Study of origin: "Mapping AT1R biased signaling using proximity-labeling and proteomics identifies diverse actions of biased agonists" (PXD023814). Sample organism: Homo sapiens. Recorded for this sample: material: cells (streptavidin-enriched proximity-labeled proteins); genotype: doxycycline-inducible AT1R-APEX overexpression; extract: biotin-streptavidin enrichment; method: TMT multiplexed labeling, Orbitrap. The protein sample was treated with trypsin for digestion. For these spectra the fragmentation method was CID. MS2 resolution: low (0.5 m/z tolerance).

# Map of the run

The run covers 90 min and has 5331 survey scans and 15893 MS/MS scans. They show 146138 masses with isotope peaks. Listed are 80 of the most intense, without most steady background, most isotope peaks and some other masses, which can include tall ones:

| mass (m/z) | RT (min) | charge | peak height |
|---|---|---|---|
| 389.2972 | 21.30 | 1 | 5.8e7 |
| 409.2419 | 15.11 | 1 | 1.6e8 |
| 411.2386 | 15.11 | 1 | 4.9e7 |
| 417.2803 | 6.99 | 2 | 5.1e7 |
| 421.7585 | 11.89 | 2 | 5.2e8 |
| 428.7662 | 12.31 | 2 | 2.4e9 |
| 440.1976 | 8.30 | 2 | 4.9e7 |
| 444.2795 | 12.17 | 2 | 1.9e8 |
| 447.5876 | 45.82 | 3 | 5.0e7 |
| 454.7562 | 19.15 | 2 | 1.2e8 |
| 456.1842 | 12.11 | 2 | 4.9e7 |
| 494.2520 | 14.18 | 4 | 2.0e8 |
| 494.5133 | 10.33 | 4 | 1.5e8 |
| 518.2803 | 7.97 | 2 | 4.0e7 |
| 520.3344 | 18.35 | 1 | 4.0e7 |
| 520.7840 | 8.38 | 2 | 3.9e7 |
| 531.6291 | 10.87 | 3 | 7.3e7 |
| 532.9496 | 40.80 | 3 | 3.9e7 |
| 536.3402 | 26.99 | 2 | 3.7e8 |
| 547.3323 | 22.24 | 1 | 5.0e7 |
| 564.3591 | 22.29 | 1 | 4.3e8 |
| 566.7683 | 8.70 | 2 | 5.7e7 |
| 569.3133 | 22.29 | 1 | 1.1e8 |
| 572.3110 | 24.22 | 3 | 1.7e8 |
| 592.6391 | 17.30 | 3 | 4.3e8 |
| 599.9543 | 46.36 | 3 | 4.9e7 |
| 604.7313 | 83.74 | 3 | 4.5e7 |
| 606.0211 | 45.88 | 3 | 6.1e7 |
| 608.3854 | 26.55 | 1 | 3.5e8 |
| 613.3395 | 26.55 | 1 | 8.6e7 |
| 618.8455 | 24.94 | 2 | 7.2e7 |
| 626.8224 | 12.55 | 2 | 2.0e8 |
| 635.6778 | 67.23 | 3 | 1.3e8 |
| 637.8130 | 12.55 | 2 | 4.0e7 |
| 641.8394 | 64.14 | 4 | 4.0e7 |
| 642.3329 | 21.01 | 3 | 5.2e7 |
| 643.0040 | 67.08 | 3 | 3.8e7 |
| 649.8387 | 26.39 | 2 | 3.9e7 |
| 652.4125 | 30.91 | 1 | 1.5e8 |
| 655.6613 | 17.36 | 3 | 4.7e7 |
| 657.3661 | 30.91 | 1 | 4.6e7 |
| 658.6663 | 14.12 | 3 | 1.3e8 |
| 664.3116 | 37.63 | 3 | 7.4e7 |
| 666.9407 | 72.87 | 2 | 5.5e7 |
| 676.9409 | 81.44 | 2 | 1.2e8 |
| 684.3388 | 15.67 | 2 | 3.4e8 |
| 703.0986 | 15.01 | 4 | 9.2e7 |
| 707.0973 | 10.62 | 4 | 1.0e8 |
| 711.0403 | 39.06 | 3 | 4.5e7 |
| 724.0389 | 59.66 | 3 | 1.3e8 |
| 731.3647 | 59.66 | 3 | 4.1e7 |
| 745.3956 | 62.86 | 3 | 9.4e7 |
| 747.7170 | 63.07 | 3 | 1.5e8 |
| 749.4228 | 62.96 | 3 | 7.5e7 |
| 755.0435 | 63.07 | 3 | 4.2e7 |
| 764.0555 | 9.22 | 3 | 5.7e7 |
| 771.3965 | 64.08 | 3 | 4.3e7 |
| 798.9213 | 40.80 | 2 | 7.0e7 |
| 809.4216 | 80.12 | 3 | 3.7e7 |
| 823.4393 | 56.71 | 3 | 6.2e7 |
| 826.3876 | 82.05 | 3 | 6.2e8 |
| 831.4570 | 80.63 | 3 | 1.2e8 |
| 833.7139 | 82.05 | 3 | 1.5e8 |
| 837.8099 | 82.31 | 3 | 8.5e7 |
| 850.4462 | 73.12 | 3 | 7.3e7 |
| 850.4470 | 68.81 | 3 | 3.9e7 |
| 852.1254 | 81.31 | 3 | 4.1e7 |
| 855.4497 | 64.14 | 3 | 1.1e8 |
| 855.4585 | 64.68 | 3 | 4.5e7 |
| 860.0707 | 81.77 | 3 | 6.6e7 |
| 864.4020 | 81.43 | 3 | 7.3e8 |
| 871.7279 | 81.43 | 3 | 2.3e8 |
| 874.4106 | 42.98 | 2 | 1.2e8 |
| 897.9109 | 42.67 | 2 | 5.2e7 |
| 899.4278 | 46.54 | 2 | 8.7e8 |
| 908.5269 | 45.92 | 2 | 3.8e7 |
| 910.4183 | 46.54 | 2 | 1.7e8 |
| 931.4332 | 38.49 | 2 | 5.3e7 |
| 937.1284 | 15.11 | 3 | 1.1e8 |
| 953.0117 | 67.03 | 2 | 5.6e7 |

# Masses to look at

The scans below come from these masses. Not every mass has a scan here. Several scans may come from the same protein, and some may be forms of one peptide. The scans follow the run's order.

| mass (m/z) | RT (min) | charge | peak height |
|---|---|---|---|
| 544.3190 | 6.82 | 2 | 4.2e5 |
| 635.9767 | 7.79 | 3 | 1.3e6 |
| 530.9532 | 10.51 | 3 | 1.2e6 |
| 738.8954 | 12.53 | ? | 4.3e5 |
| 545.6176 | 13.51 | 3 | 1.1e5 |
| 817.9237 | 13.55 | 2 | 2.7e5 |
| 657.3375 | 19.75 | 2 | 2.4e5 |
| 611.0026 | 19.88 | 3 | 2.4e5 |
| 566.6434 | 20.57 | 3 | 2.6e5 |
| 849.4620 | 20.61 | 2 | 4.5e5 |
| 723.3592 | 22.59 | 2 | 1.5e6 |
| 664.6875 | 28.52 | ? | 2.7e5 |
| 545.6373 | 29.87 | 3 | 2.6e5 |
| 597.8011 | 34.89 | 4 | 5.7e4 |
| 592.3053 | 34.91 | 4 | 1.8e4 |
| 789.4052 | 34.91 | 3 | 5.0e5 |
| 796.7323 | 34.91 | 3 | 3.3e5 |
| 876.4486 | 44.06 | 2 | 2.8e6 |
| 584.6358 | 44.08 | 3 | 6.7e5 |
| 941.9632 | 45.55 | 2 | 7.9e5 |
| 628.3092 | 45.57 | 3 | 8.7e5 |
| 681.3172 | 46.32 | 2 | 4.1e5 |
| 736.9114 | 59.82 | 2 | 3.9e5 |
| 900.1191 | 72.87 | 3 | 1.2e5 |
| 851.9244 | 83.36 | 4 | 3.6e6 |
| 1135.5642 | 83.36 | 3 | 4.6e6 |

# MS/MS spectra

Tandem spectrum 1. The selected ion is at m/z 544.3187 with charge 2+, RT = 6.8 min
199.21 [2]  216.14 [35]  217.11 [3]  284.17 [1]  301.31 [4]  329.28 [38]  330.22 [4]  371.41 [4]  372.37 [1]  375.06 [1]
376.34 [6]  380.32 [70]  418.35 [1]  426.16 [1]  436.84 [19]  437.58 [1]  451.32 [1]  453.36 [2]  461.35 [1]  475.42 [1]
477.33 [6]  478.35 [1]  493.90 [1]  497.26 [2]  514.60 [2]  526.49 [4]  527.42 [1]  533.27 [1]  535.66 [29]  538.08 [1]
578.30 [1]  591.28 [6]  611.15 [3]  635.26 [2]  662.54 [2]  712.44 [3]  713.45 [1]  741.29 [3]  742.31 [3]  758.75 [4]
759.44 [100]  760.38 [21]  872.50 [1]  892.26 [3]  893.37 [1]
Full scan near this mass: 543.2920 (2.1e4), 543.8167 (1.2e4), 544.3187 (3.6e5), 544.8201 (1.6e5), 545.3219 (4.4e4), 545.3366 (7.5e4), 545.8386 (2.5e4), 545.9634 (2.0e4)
Best match: TNIPANTK[TMT6plex] (secure)
Interpreted peaks: 199.21 is b(2)-NH3, 216.14 is b(2), 301.31 is a(3), 329.28 is b(3), 371.41 is y(5)-H2O++, 376.34 is y(1), 380.32 is y(5)++, 436.84 is y(6)++, 477.33 is y(2), 478.35 is y(2) 13C, 535.66 is p-H2O++, 591.28 is y(3), 712.44 is b(7), 713.45 is b(7) 13C, 759.44 is y(5), 760.38 is y(5) 13C

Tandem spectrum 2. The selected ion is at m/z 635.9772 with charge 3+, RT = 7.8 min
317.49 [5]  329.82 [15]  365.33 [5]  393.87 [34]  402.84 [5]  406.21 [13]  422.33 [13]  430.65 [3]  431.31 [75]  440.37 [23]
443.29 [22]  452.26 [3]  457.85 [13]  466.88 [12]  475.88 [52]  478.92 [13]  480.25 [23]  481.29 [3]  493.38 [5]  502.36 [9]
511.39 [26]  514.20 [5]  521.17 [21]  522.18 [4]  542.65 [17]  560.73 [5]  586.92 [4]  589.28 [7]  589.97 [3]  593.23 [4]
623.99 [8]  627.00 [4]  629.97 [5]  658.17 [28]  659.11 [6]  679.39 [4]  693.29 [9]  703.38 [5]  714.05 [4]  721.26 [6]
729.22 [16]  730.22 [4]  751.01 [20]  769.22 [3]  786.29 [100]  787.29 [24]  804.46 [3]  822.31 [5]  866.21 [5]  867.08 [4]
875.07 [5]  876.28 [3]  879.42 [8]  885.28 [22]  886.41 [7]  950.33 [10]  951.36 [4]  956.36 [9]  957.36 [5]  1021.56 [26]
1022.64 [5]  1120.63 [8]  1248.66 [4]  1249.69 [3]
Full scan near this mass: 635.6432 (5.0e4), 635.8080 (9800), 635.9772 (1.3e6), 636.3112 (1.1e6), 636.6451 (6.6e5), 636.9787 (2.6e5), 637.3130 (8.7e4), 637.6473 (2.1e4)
Best match: [TMT6plex]-SYPGSTGAAVGAHDAC[Carbamidomethyl]R (secure)
Interpreted peaks: 329.82 is y(5)++, 393.87 is y(7)++, 406.21 is y(3), 440.37 is b(7)++, 443.29 is y(8)++, 452.26 is a(2), 466.88 is b(8)-H2O++, 475.88 is b(8)++, 478.92 is y(9)++, 480.25 is b(2), 481.29 is b(2) 13C, 502.36 is b(9)-H2O++, 511.39 is b(9)++, 514.20 is y(10)++, 521.17 is y(4), 522.18 is y(4) 13C, 542.65 is y(11)++, 560.73 is b(10)++, 589.28 is b(11)++, 593.23 is y(12)++, 658.17 is y(5), 659.11 is y(5) 13C, 693.29 is b(13)++ or a(5), 703.38 is b(5)-H2O, 721.26 is b(5), 729.22 is y(6), 730.22 is y(6) 13C, 751.01 is b(14)++, 769.22 is y(7)-NH3, 786.29 is y(7), 787.29 is y(7) 13C, 822.31 is b(6), 879.42 is b(7), 885.28 is y(8), 886.41 is y(8) 13C, 950.33 is b(8), 951.36 is b(8) 13C, 956.36 is y(9), 957.36 is y(9) 13C, 1021.56 is b(9), 1022.64 is b(9) 13C, 1120.63 is b(10), 1248.66 is b(12), 1249.69 is b(12) 13C

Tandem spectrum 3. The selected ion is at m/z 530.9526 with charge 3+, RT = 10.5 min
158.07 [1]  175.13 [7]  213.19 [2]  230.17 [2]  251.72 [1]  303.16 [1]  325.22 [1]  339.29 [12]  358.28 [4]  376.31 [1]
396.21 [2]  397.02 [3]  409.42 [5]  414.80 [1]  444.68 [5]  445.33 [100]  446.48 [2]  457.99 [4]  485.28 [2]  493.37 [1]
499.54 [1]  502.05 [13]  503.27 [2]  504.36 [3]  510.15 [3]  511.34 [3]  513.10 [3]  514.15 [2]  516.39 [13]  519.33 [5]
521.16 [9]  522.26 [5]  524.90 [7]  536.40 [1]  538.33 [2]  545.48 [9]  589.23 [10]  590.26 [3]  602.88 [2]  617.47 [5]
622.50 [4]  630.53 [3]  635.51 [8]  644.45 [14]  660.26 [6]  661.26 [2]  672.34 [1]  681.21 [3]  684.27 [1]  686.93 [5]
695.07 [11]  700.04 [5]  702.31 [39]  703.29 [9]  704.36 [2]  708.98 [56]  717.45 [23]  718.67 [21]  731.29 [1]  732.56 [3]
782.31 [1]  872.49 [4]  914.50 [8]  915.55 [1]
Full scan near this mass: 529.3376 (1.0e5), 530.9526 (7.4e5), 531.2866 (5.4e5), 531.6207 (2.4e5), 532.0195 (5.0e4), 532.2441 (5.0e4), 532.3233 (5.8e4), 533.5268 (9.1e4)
Best match: [TMT6plex]-QYRPDISPTER (secure)
Interpreted peaks: 175.13 is y(1), 339.29 is b(3)++, 358.28 is b(1), 409.42 is y(7)++, 445.33 is b(5)++, 502.05 is y(4) or b(6)++, 521.16 is b(2), 545.48 is b(7)++, 589.23 is y(5), 590.26 is y(5) 13C, 617.47 is y(10)++, 644.45 is b(9)++, 660.26 is b(3)-NH3, 661.26 is b(3)-NH3 13C, 702.31 is y(6), 703.29 is y(6) 13C, 708.98 is b(10)++, 914.50 is y(8), 915.55 is y(8) 13C

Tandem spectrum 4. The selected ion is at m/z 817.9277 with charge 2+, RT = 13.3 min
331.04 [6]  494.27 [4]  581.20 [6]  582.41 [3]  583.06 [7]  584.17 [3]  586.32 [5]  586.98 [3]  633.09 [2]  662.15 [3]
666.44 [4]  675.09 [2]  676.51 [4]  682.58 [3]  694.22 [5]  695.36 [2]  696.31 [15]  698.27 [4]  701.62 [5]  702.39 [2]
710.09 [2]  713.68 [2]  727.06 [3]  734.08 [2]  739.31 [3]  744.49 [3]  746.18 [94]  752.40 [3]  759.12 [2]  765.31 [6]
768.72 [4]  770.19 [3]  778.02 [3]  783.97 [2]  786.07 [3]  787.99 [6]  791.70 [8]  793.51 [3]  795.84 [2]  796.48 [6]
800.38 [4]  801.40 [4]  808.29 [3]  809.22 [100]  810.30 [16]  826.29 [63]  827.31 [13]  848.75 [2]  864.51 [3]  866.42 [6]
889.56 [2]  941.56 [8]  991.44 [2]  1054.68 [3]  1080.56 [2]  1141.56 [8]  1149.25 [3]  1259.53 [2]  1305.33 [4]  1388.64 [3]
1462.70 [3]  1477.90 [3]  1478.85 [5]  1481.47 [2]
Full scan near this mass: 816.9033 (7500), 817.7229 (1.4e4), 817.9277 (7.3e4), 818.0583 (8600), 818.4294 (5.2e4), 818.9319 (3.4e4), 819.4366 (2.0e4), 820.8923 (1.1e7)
Best match: [TMT6plex]-TYSIDGPNASRPQ (secure)
Interpreted peaks: 331.04 is b(1), 494.27 is b(2), 581.20 is b(3), 666.44 is a(4), 694.22 is b(4), 695.36 is b(4) 13C, 696.31 is b(11)++, 808.29 is y(8)-H2O, 826.29 is y(8), 827.31 is y(8) 13C, 866.42 is b(6), 1141.56 is y(11)

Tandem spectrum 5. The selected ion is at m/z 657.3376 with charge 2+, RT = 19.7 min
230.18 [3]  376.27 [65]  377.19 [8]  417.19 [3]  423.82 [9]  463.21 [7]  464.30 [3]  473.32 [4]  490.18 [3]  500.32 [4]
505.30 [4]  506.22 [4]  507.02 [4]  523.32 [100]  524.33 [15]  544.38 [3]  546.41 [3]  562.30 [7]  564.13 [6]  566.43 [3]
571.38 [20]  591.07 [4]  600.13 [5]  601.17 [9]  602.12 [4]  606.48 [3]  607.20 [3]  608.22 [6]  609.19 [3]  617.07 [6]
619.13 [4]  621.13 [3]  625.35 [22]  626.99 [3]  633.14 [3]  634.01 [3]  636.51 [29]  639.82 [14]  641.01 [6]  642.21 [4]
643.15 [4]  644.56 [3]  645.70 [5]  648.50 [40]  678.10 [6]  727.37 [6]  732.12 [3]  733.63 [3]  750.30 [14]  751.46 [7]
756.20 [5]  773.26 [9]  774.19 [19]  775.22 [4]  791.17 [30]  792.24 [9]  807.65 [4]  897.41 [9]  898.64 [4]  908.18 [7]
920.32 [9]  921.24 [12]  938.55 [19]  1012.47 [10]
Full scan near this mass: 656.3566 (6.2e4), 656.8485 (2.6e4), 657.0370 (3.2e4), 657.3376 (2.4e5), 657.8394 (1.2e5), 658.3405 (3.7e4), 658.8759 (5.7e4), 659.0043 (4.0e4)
Best match: TAEDM[Oxidation]NLFK[TMT6plex] (secure)
Interpreted peaks: 376.27 is y(1), 377.19 is y(1) 13C, 417.19 is b(4), 505.30 is y(2)-H2O, 523.32 is y(2), 524.33 is y(2) 13C, 564.13 is b(5), 571.38 is y(7)++, 636.51 is y(3), 648.50 is p-H2O++, 678.10 is b(6), 750.30 is y(4), 751.46 is y(4) 13C, 773.26 is b(7)-H2O, 774.19 is b(7)-NH3, 775.22 is b(7)-NH3 13C, 791.17 is b(7), 792.24 is b(7) 13C, 897.41 is y(5), 920.32 is b(8)-H2O, 921.24 is b(8)-NH3, 938.55 is b(8), 1012.47 is y(6)

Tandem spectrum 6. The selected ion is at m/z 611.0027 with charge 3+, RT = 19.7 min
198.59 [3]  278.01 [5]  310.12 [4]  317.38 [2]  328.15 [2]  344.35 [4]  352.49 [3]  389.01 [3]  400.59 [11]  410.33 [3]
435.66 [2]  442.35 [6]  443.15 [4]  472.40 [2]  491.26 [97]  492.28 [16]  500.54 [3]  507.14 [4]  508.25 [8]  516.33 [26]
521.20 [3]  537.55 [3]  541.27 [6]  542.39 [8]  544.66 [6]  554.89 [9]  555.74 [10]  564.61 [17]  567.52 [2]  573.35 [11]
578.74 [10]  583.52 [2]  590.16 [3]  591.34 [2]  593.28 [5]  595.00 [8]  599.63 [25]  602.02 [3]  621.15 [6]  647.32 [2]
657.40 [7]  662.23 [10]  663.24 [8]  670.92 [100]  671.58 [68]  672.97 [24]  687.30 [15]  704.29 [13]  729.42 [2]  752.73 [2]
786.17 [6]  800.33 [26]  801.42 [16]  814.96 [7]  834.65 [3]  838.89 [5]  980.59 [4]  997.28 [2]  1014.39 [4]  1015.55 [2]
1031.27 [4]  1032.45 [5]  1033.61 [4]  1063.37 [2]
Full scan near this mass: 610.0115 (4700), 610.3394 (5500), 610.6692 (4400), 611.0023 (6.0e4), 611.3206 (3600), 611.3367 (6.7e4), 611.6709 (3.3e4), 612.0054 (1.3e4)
Best match: [TMT6plex]-NQTNLPTENVDK[TMT6plex] (secure)
Interpreted peaks: 472.40 is b(2), 491.26 is y(2), 492.28 is y(2) 13C, 516.33 is y(7)++, 555.74 is b(8)-H2O++ or b(8)-NH3++, 564.61 is b(8)++, 670.92 is b(10)++, 687.30 is b(4), 704.29 is y(4), 800.33 is b(5), 801.42 is b(5) 13C

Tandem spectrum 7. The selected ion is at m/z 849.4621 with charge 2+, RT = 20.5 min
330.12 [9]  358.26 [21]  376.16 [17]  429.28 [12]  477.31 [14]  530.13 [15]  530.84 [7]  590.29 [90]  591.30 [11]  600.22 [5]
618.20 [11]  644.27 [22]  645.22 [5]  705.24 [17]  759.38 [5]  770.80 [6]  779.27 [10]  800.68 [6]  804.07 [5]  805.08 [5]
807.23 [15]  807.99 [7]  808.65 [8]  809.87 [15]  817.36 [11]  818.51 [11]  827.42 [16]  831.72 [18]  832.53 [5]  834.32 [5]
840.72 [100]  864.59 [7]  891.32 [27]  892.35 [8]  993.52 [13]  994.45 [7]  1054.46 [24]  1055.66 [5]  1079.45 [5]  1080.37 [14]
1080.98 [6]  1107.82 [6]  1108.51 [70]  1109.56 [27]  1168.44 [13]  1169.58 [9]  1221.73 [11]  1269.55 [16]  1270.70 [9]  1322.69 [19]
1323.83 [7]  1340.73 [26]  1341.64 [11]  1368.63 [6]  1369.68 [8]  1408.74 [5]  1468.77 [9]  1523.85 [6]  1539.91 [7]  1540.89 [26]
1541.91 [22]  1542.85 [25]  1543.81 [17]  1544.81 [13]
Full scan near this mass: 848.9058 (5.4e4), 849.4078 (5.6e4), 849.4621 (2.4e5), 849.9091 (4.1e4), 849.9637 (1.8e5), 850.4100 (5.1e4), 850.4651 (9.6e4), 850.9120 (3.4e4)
Best match: [TMT6plex]-QATNYGEDLTK[TMT6plex] (secure)
Interpreted peaks: 330.12 is a(1), 358.26 is b(1) or y(1)-H2O, 376.16 is y(1), 429.28 is b(2), 477.31 is y(2), 530.13 is b(3), 590.29 is y(3), 591.30 is y(3) 13C, 644.27 is b(4), 645.22 is b(4) 13C, 705.24 is y(4), 807.23 is b(5), 817.36 is y(5)-NH3, 834.32 is y(5), 840.72 is p-H2O++, 864.59 is b(6), 891.32 is y(6), 892.35 is y(6) 13C, 993.52 is b(7), 994.45 is b(7) 13C, 1054.46 is y(7), 1080.37 is a(8), 1108.51 is b(8), 1109.56 is b(8) 13C, 1168.44 is y(8), 1169.58 is y(8) 13C, 1221.73 is b(9), 1269.55 is y(9), 1270.70 is y(9) 13C, 1322.69 is b(10), 1323.83 is b(10) 13C, 1340.73 is y(10), 1341.64 is y(10) 13C

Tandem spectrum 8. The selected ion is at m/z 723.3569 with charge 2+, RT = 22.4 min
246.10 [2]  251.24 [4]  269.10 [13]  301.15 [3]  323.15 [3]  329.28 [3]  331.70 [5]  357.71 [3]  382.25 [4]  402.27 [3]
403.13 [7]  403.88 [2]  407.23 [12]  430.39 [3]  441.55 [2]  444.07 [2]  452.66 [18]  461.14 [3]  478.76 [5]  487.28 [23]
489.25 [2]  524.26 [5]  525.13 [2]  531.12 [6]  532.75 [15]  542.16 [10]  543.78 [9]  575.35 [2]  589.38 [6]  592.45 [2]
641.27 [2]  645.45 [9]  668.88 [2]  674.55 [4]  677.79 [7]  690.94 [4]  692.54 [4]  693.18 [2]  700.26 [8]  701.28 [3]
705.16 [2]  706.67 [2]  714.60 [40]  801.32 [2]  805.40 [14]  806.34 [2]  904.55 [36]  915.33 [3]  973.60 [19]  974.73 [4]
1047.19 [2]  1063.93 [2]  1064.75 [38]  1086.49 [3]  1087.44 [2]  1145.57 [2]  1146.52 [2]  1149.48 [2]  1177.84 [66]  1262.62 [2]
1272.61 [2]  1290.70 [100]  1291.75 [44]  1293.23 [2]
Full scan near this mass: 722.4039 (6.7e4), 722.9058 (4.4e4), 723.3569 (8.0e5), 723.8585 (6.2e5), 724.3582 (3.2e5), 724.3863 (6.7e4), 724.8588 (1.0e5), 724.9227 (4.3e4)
Best match: [TMT6plex]-ATENC[Carbamidomethyl]VC[Carbamidomethyl]ILH (secure)
Interpreted peaks: 251.24 is y(2)-H2O, 269.10 is y(2), 301.15 is b(1), 382.25 is y(3), 402.27 is b(2), 524.26 is y(4)-H2O, 525.13 is y(4)-H2O 13C, 542.16 is y(4), 641.27 is y(5), 645.45 is b(4), 714.60 is p-H2O++, 801.32 is y(6), 805.40 is b(5), 806.34 is b(5) 13C, 904.55 is b(6), 915.33 is y(7), 1064.75 is b(7), 1177.84 is b(8), 1290.70 is b(9), 1291.75 is b(9) 13C

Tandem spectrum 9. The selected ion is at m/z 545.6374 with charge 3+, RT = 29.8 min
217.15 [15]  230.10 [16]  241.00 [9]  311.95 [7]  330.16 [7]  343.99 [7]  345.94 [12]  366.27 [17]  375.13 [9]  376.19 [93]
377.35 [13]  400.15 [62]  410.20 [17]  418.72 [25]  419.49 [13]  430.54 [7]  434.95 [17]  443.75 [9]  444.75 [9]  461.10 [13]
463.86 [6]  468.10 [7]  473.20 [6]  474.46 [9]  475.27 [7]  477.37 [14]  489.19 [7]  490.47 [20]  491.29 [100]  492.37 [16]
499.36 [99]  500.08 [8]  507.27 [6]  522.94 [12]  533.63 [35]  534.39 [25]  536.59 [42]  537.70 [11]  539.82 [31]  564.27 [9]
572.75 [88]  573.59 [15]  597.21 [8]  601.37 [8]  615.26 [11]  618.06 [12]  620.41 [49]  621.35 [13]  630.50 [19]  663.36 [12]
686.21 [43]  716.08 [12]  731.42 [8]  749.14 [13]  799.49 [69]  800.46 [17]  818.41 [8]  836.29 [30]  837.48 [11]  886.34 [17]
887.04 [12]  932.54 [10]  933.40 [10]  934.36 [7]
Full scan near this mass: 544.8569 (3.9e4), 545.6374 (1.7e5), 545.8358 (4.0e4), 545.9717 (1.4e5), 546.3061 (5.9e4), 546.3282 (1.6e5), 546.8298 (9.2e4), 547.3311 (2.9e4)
Best match: [TMT6plex]-GITNALSEEDK[TMT6plex] (secure)
Interpreted peaks: 343.99 is b(5)++, 375.13 is y(4)++, 376.19 is y(1), 377.35 is y(1) 13C, 400.15 is b(2) or b(6)++, 418.72 is y(5)++, 443.75 is b(7)++, 491.29 is y(2), 492.37 is y(2) 13C, 499.36 is b(8)-H2O++, 539.82 is p-H2O+++, 572.75 is b(9)++, 597.21 is b(4)-H2O, 615.26 is b(4), 620.41 is y(3), 621.35 is y(3) 13C, 630.50 is b(10)++, 686.21 is b(5), 731.42 is y(4)-H2O, 749.14 is y(4), 799.49 is b(6), 800.46 is b(6) 13C, 836.29 is y(5), 837.48 is y(5) 13C, 886.34 is b(7)

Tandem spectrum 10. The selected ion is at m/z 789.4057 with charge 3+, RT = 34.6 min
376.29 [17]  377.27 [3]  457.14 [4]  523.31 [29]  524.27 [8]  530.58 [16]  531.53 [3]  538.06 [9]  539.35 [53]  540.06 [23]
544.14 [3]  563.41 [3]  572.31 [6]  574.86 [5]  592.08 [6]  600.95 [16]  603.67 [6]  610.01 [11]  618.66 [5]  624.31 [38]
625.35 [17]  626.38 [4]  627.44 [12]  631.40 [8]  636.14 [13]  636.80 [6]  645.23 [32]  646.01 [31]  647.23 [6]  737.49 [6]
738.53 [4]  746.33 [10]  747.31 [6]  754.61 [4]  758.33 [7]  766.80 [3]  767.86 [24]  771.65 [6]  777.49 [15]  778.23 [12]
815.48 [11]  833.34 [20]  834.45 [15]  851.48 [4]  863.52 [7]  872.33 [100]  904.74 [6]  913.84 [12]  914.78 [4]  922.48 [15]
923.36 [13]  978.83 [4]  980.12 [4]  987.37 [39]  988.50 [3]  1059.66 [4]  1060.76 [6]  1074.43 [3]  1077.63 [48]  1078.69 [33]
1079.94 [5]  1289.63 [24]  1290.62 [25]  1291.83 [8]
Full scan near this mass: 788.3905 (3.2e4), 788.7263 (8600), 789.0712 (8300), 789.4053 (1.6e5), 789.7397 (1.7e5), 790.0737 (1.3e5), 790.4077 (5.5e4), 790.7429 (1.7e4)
Best match: [TMT6plex]-SQDADSPGSSGAPENLTFK[TMT6plex] (secure)
Interpreted peaks: 376.29 is y(1), 377.27 is y(1) 13C, 523.31 is y(2), 524.27 is y(2) 13C, 538.06 is b(9)++, 539.35 is y(7)++, 572.31 is b(10)-H2O++, 574.86 is y(8)++, 600.95 is b(11)-H2O++, 610.01 is b(11)++, 624.31 is y(3), 625.35 is y(3) 13C, 631.40 is b(4), 645.23 is b(12)++, 737.49 is y(4), 746.33 is b(5), 747.31 is b(5) 13C, 767.86 is y(13)++, 815.48 is b(15)++, 833.34 is b(6), 851.48 is y(5), 872.33 is b(16)++, 922.48 is b(17)++, 987.37 is b(8), 988.50 is b(8) 13C, 1059.66 is y(7)-H2O, 1074.43 is b(9), 1077.63 is y(7), 1078.69 is y(7) 13C, 1289.63 is b(12)

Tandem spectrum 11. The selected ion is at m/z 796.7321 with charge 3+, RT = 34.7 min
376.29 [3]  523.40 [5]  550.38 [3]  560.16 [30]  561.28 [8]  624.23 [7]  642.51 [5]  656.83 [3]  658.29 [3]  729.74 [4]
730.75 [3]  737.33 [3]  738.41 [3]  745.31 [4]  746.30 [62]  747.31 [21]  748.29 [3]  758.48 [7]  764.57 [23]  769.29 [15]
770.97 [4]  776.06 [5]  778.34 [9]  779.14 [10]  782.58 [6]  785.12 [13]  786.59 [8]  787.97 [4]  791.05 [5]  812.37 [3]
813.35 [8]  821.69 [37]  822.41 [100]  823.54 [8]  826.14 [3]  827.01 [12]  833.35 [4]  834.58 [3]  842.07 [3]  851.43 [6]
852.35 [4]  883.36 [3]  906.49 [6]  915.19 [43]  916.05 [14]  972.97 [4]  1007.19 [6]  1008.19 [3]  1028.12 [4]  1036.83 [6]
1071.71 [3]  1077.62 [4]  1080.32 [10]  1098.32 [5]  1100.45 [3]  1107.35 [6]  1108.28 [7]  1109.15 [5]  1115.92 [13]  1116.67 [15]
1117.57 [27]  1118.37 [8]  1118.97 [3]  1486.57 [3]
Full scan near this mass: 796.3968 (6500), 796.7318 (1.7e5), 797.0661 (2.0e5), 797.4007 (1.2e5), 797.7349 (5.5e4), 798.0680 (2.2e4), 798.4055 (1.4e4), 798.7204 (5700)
Against scan 10, the neutral mass is about 21.98 Da heavier. Shared peaks include that scan's b(5), y(1), y(2), y(3), y(4) and y(5). Shifted by that mass, divided by the ion's charge: scan 10's y(7)++ to 550.38.
Best match: [TMT6plex]-SQDADSPGSSGAPENLTFK[TMT6plex], carrying a sodium ion in place of a proton (+21.982 Da) at an undetermined site (probable)
Interpreted peaks: 376.29 is y(1), 523.40 is y(2), 550.38 is y(7)++, 560.16 is b(3), 561.28 is b(3) 13C, 624.23 is y(3), 729.74 is y(12)++, 737.33 is y(4), 746.30 is b(5), 747.31 is b(5) 13C, 769.29 is b(14)++ or y(13)-H2O++, 778.34 is y(13)++, 813.35 is y(14)-NH3++ or y(14)-H2O++, 822.41 is y(14)++, 851.43 is y(5), 915.19 is y(16)++

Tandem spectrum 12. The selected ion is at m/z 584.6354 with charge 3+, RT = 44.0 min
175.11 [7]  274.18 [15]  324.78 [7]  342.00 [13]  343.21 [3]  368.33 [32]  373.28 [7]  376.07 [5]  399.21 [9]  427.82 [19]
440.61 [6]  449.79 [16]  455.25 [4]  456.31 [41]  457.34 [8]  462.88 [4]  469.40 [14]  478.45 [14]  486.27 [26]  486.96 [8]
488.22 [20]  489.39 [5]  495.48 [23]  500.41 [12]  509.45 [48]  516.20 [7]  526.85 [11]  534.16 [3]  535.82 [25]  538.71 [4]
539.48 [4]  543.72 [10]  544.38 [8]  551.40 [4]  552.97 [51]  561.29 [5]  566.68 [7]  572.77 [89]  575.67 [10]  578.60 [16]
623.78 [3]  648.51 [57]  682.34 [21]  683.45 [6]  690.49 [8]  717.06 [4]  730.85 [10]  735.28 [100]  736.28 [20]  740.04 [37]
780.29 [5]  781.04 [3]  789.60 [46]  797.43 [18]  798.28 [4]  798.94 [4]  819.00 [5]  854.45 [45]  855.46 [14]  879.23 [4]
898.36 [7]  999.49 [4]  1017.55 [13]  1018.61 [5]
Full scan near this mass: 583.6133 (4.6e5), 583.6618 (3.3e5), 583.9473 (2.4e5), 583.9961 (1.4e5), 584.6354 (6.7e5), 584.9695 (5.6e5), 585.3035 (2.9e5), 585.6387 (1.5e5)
Best match: [TMT6plex]-LLPEDGYSC[Carbamidomethyl]DVVR (secure)
Interpreted peaks: 175.11 is y(1), 274.18 is y(2), 324.78 is y(5)++, 368.33 is y(6)++, 373.28 is y(3), 399.21 is b(5)++, 427.82 is b(6)++, 449.79 is y(7)++, 456.31 is b(2), 457.34 is b(2) 13C, 469.40 is y(8)-H2O++, 478.45 is y(8)++, 488.22 is y(4), 489.39 is y(4) 13C, 500.41 is b(7)-H2O++, 509.45 is b(7)++, 526.85 is y(9)-H2O++, 535.82 is y(9)++, 543.72 is b(8)-H2O++, 552.97 is b(8)++, 578.60 is p-H2O+++, 623.78 is b(9)-H2O++, 648.51 is y(11)++ or y(5), 682.34 is b(4), 683.45 is b(4) 13C, 690.49 is b(10)++, 730.85 is b(11)-H2O++, 735.28 is y(6), 736.28 is y(6) 13C, 740.04 is b(11)++, 789.60 is b(12)++, 797.43 is b(5), 798.28 is b(5) 13C, 854.45 is b(6), 855.46 is b(6) 13C, 898.36 is y(7), 999.49 is b(7)-H2O, 1017.55 is b(7), 1018.61 is b(7) 13C

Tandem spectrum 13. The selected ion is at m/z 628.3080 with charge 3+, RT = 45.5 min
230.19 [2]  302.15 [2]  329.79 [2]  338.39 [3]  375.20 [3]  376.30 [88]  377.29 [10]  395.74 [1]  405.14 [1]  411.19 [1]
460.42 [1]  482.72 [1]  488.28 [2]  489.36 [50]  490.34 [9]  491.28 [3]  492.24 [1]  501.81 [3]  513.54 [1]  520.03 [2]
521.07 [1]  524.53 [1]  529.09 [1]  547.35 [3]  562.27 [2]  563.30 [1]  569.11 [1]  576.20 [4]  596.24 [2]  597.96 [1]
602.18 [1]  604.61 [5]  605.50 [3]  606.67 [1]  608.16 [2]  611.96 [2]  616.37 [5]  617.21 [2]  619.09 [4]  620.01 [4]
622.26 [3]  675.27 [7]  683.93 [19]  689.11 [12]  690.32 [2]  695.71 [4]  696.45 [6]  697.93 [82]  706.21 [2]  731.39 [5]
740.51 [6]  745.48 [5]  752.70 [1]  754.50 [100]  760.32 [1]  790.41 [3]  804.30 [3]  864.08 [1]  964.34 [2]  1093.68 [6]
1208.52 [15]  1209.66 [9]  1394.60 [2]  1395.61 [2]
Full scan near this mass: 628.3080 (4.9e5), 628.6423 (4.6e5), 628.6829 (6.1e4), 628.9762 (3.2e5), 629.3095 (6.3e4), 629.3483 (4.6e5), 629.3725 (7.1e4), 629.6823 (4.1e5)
Best match: [TMT6plex]-C[Carbamidomethyl]GEIDC[Carbamidomethyl]EDWIK[TMT6plex] (secure)
Interpreted peaks: 338.39 is y(3)++, 376.30 is y(1), 377.29 is y(1) 13C, 489.36 is y(2), 490.34 is y(2) 13C, 547.35 is b(7)++, 576.20 is b(3), 604.61 is b(8)++, 675.27 is y(3), 689.11 is b(4) or b(9)-H2O++, 697.93 is b(9)++, 745.48 is b(10)-H2O++, 754.50 is b(10)++, 790.41 is y(4), 804.30 is b(5), 964.34 is b(6), 1208.52 is b(8), 1209.66 is b(8) 13C, 1394.60 is b(9), 1395.61 is b(9) 13C

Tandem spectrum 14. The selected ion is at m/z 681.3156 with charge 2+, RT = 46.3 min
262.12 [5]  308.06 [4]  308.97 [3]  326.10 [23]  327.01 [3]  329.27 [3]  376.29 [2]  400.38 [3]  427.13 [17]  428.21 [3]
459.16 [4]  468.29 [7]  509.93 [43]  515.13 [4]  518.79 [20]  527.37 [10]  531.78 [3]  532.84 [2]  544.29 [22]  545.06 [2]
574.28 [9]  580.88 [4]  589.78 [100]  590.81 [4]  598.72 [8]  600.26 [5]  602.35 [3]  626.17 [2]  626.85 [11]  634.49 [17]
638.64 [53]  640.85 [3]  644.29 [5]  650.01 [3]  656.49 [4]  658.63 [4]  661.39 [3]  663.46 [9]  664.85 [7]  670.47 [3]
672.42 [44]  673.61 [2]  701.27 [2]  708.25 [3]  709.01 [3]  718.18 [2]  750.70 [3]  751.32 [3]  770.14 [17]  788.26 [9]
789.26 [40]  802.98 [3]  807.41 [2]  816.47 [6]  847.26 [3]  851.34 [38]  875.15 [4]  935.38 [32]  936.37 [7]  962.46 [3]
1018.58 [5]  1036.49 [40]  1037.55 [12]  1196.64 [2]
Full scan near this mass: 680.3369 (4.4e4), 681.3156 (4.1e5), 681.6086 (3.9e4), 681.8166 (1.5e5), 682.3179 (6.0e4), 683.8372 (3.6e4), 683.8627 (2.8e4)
Best match: [TMT6plex]-VADEGSFTC[Carbamidomethyl]F (secure)
Interpreted peaks: 308.06 is y(2)-H2O, 326.10 is y(2), 329.27 is b(1), 400.38 is b(2), 427.13 is y(3), 428.21 is y(3) 13C, 515.13 is b(3), 574.28 is y(4), 644.29 is b(4), 661.39 is y(5), 672.42 is p-H2O++, 701.27 is b(5), 718.18 is y(6), 788.26 is b(6), 847.26 is y(7), 935.38 is b(7), 936.37 is b(7) 13C, 962.46 is y(8), 1018.58 is b(8)-H2O, 1036.49 is b(8), 1037.55 is b(8) 13C, 1196.64 is b(9)

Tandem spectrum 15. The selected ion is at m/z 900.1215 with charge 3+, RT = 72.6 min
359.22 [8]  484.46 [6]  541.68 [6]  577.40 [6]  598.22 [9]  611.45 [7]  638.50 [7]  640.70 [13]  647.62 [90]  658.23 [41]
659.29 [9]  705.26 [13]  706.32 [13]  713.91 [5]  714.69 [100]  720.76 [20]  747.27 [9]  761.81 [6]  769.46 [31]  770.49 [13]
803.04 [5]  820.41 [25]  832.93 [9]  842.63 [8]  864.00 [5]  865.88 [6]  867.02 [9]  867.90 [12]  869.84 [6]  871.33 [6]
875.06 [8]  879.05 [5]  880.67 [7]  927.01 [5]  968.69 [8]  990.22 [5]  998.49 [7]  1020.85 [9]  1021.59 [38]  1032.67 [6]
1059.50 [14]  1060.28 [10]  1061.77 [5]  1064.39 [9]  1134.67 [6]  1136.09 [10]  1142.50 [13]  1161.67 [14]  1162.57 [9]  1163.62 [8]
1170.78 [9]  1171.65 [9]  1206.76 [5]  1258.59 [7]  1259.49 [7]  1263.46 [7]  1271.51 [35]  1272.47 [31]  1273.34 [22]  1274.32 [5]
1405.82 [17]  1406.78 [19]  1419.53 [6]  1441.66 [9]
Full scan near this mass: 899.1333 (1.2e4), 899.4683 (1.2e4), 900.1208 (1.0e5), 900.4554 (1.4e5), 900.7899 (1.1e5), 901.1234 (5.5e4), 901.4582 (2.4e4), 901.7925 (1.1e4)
Best match: [TMT6plex]-EAFQPQEPDFPPPPPDLEQLR + a sodium ion in place of a proton (+21.982 Da) (site open) (probable)
Interpreted peaks: 359.22 is b(1), 484.46 is y(8)++, 577.40 is b(3), 658.23 is y(5), 659.29 is y(5) 13C, 705.26 is b(4), 720.76 is b(10)++, 769.46 is b(11)++, 820.41 is y(14)++, 1020.85 is b(16)++, 1059.50 is b(7), 1061.77 is y(18)++, 1064.39 is y(9), 1142.50 is b(18)++, 1161.67 is y(10) or y(20)-H2O++, 1170.78 is y(20)++, 1258.59 is y(11), 1259.49 is y(11) 13C, 1405.82 is y(12)

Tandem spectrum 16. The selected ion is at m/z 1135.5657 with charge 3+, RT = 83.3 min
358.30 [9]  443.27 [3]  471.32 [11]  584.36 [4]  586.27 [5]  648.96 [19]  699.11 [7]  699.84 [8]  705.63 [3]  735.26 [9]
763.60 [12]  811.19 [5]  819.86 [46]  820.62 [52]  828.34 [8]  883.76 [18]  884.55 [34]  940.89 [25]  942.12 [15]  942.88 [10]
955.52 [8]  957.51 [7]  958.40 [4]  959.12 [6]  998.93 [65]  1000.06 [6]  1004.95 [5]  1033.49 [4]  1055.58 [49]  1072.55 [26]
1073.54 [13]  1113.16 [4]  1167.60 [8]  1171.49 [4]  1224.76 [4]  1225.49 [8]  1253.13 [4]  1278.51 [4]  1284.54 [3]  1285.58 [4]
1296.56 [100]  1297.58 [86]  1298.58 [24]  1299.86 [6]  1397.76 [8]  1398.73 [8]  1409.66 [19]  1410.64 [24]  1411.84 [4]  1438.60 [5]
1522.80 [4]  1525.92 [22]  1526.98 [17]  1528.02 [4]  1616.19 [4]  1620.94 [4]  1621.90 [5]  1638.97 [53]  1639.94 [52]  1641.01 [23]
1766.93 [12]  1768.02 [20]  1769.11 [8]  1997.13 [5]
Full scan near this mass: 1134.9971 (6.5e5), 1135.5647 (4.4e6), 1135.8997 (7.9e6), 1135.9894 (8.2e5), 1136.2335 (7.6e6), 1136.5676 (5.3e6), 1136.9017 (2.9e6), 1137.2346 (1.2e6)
Best match: [TMT6plex]-EVQLEEDPDLQLPFLLPEDGYSC[Carbamidomethyl]DVVR (secure)
Interpreted peaks: 471.32 is y(4)-NH3, 586.27 is b(3), 648.96 is y(11)++, 705.63 is y(12)++, 735.26 is y(6), 763.60 is b(11)++, 883.76 is y(15)++, 940.89 is y(16)++, 955.52 is y(8), 957.51 is b(6), 958.40 is b(6) 13C, 998.93 is b(15)++, 1072.55 is b(7), 1073.54 is b(7) 13C, 1224.76 is y(21)++, 1278.51 is y(11)-H2O, 1284.54 is b(9), 1296.56 is y(11), 1297.58 is y(11) 13C, 1397.76 is b(10), 1398.73 is b(10) 13C, 1409.66 is y(12), 1410.64 is y(24)++, 1522.80 is y(13), 1525.92 is b(11), 1526.98 is b(11) 13C, 1620.94 is b(12)-H2O, 1621.90 is b(12)-NH3, 1638.97 is b(12), 1639.94 is b(12) 13C, 1766.93 is y(15)

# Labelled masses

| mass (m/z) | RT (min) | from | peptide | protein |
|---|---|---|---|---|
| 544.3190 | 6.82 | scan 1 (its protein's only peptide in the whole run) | TNIPANTK[TMT6plex] | NEO1 (rests on one peptide) |
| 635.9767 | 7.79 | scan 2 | [TMT6plex]-SYPGSTGAAVGAHDAC[Carbamidomethyl]R | AFDN |
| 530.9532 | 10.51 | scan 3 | [TMT6plex]-QYRPDISPTER | AFDN |
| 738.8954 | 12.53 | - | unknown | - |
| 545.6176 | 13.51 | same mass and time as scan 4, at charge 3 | [TMT6plex]-TYSIDGPNASRPQ | ERBIN |
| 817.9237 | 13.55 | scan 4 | [TMT6plex]-TYSIDGPNASRPQ | ERBIN |
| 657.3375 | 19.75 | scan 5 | TAEDM[Oxidation]NLFK[TMT6plex] | FADS2 |
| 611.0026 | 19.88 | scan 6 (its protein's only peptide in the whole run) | [TMT6plex]-NQTNLPTENVDK[TMT6plex] | TCAF1 (rests on one peptide) |
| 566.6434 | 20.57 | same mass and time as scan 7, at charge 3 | [TMT6plex]-QATNYGEDLTK[TMT6plex] | RCN1 |
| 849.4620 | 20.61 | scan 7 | [TMT6plex]-QATNYGEDLTK[TMT6plex] | RCN1 |
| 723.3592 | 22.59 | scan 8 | [TMT6plex]-ATENC[Carbamidomethyl]VC[Carbamidomethyl]ILH | PKP2 |
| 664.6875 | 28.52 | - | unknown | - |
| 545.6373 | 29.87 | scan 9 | [TMT6plex]-GITNALSEEDK[TMT6plex] | EPRS1 |
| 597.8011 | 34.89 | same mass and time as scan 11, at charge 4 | [TMT6plex]-SQDADSPGSSGAPENLTFK[TMT6plex] with a sodium ion in place of a proton (+21.982 Da) (unlocalised) | AFDN |
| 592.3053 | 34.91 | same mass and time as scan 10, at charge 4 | [TMT6plex]-SQDADSPGSSGAPENLTFK[TMT6plex] | AFDN |
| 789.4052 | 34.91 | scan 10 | [TMT6plex]-SQDADSPGSSGAPENLTFK[TMT6plex] | AFDN |
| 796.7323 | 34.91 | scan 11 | [TMT6plex]-SQDADSPGSSGAPENLTFK[TMT6plex], carrying a sodium ion in place of a proton (+21.982 Da) at an undetermined site | AFDN |
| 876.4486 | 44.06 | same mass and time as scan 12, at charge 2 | [TMT6plex]-LLPEDGYSC[Carbamidomethyl]DVVR | AFDN |
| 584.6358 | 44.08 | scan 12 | [TMT6plex]-LLPEDGYSC[Carbamidomethyl]DVVR | AFDN |
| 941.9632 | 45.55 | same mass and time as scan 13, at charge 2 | [TMT6plex]-C[Carbamidomethyl]GEIDC[Carbamidomethyl]EDWIK[TMT6plex] | EPRS1 |
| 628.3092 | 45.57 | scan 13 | [TMT6plex]-C[Carbamidomethyl]GEIDC[Carbamidomethyl]EDWIK[TMT6plex] | EPRS1 |
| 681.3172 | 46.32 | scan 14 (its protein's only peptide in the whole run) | [TMT6plex]-VADEGSFTC[Carbamidomethyl]F | CD276 (rests on one peptide) |
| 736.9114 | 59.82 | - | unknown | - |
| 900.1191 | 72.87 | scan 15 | [TMT6plex]-EAFQPQEPDFPPPPPDLEQLR, carrying a sodium ion in place of a proton (+21.982 Da) at an undetermined site | VCL |
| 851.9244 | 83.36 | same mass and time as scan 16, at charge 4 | [TMT6plex]-EVQLEEDPDLQLPFLLPEDGYSC[Carbamidomethyl]DVVR | AFDN |
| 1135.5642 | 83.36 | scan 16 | [TMT6plex]-EVQLEEDPDLQLPFLLPEDGYSC[Carbamidomethyl]DVVR | AFDN |

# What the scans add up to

- Scans 2, 3, 10, 11, 12 and 16: 5 peptides of Afadin (AFDN, P55196). These scans cover residues 649-659, 920-946, 1749-1765 and 1774-1792 of its 1824 residues.
- Scans 9 and 13: 2 peptides of Bifunctional glutamate/proline--tRNA ligase (EPRS1, P07814). These scans cover residues 1310-1320 and 1448-1458 of its 1512 residues.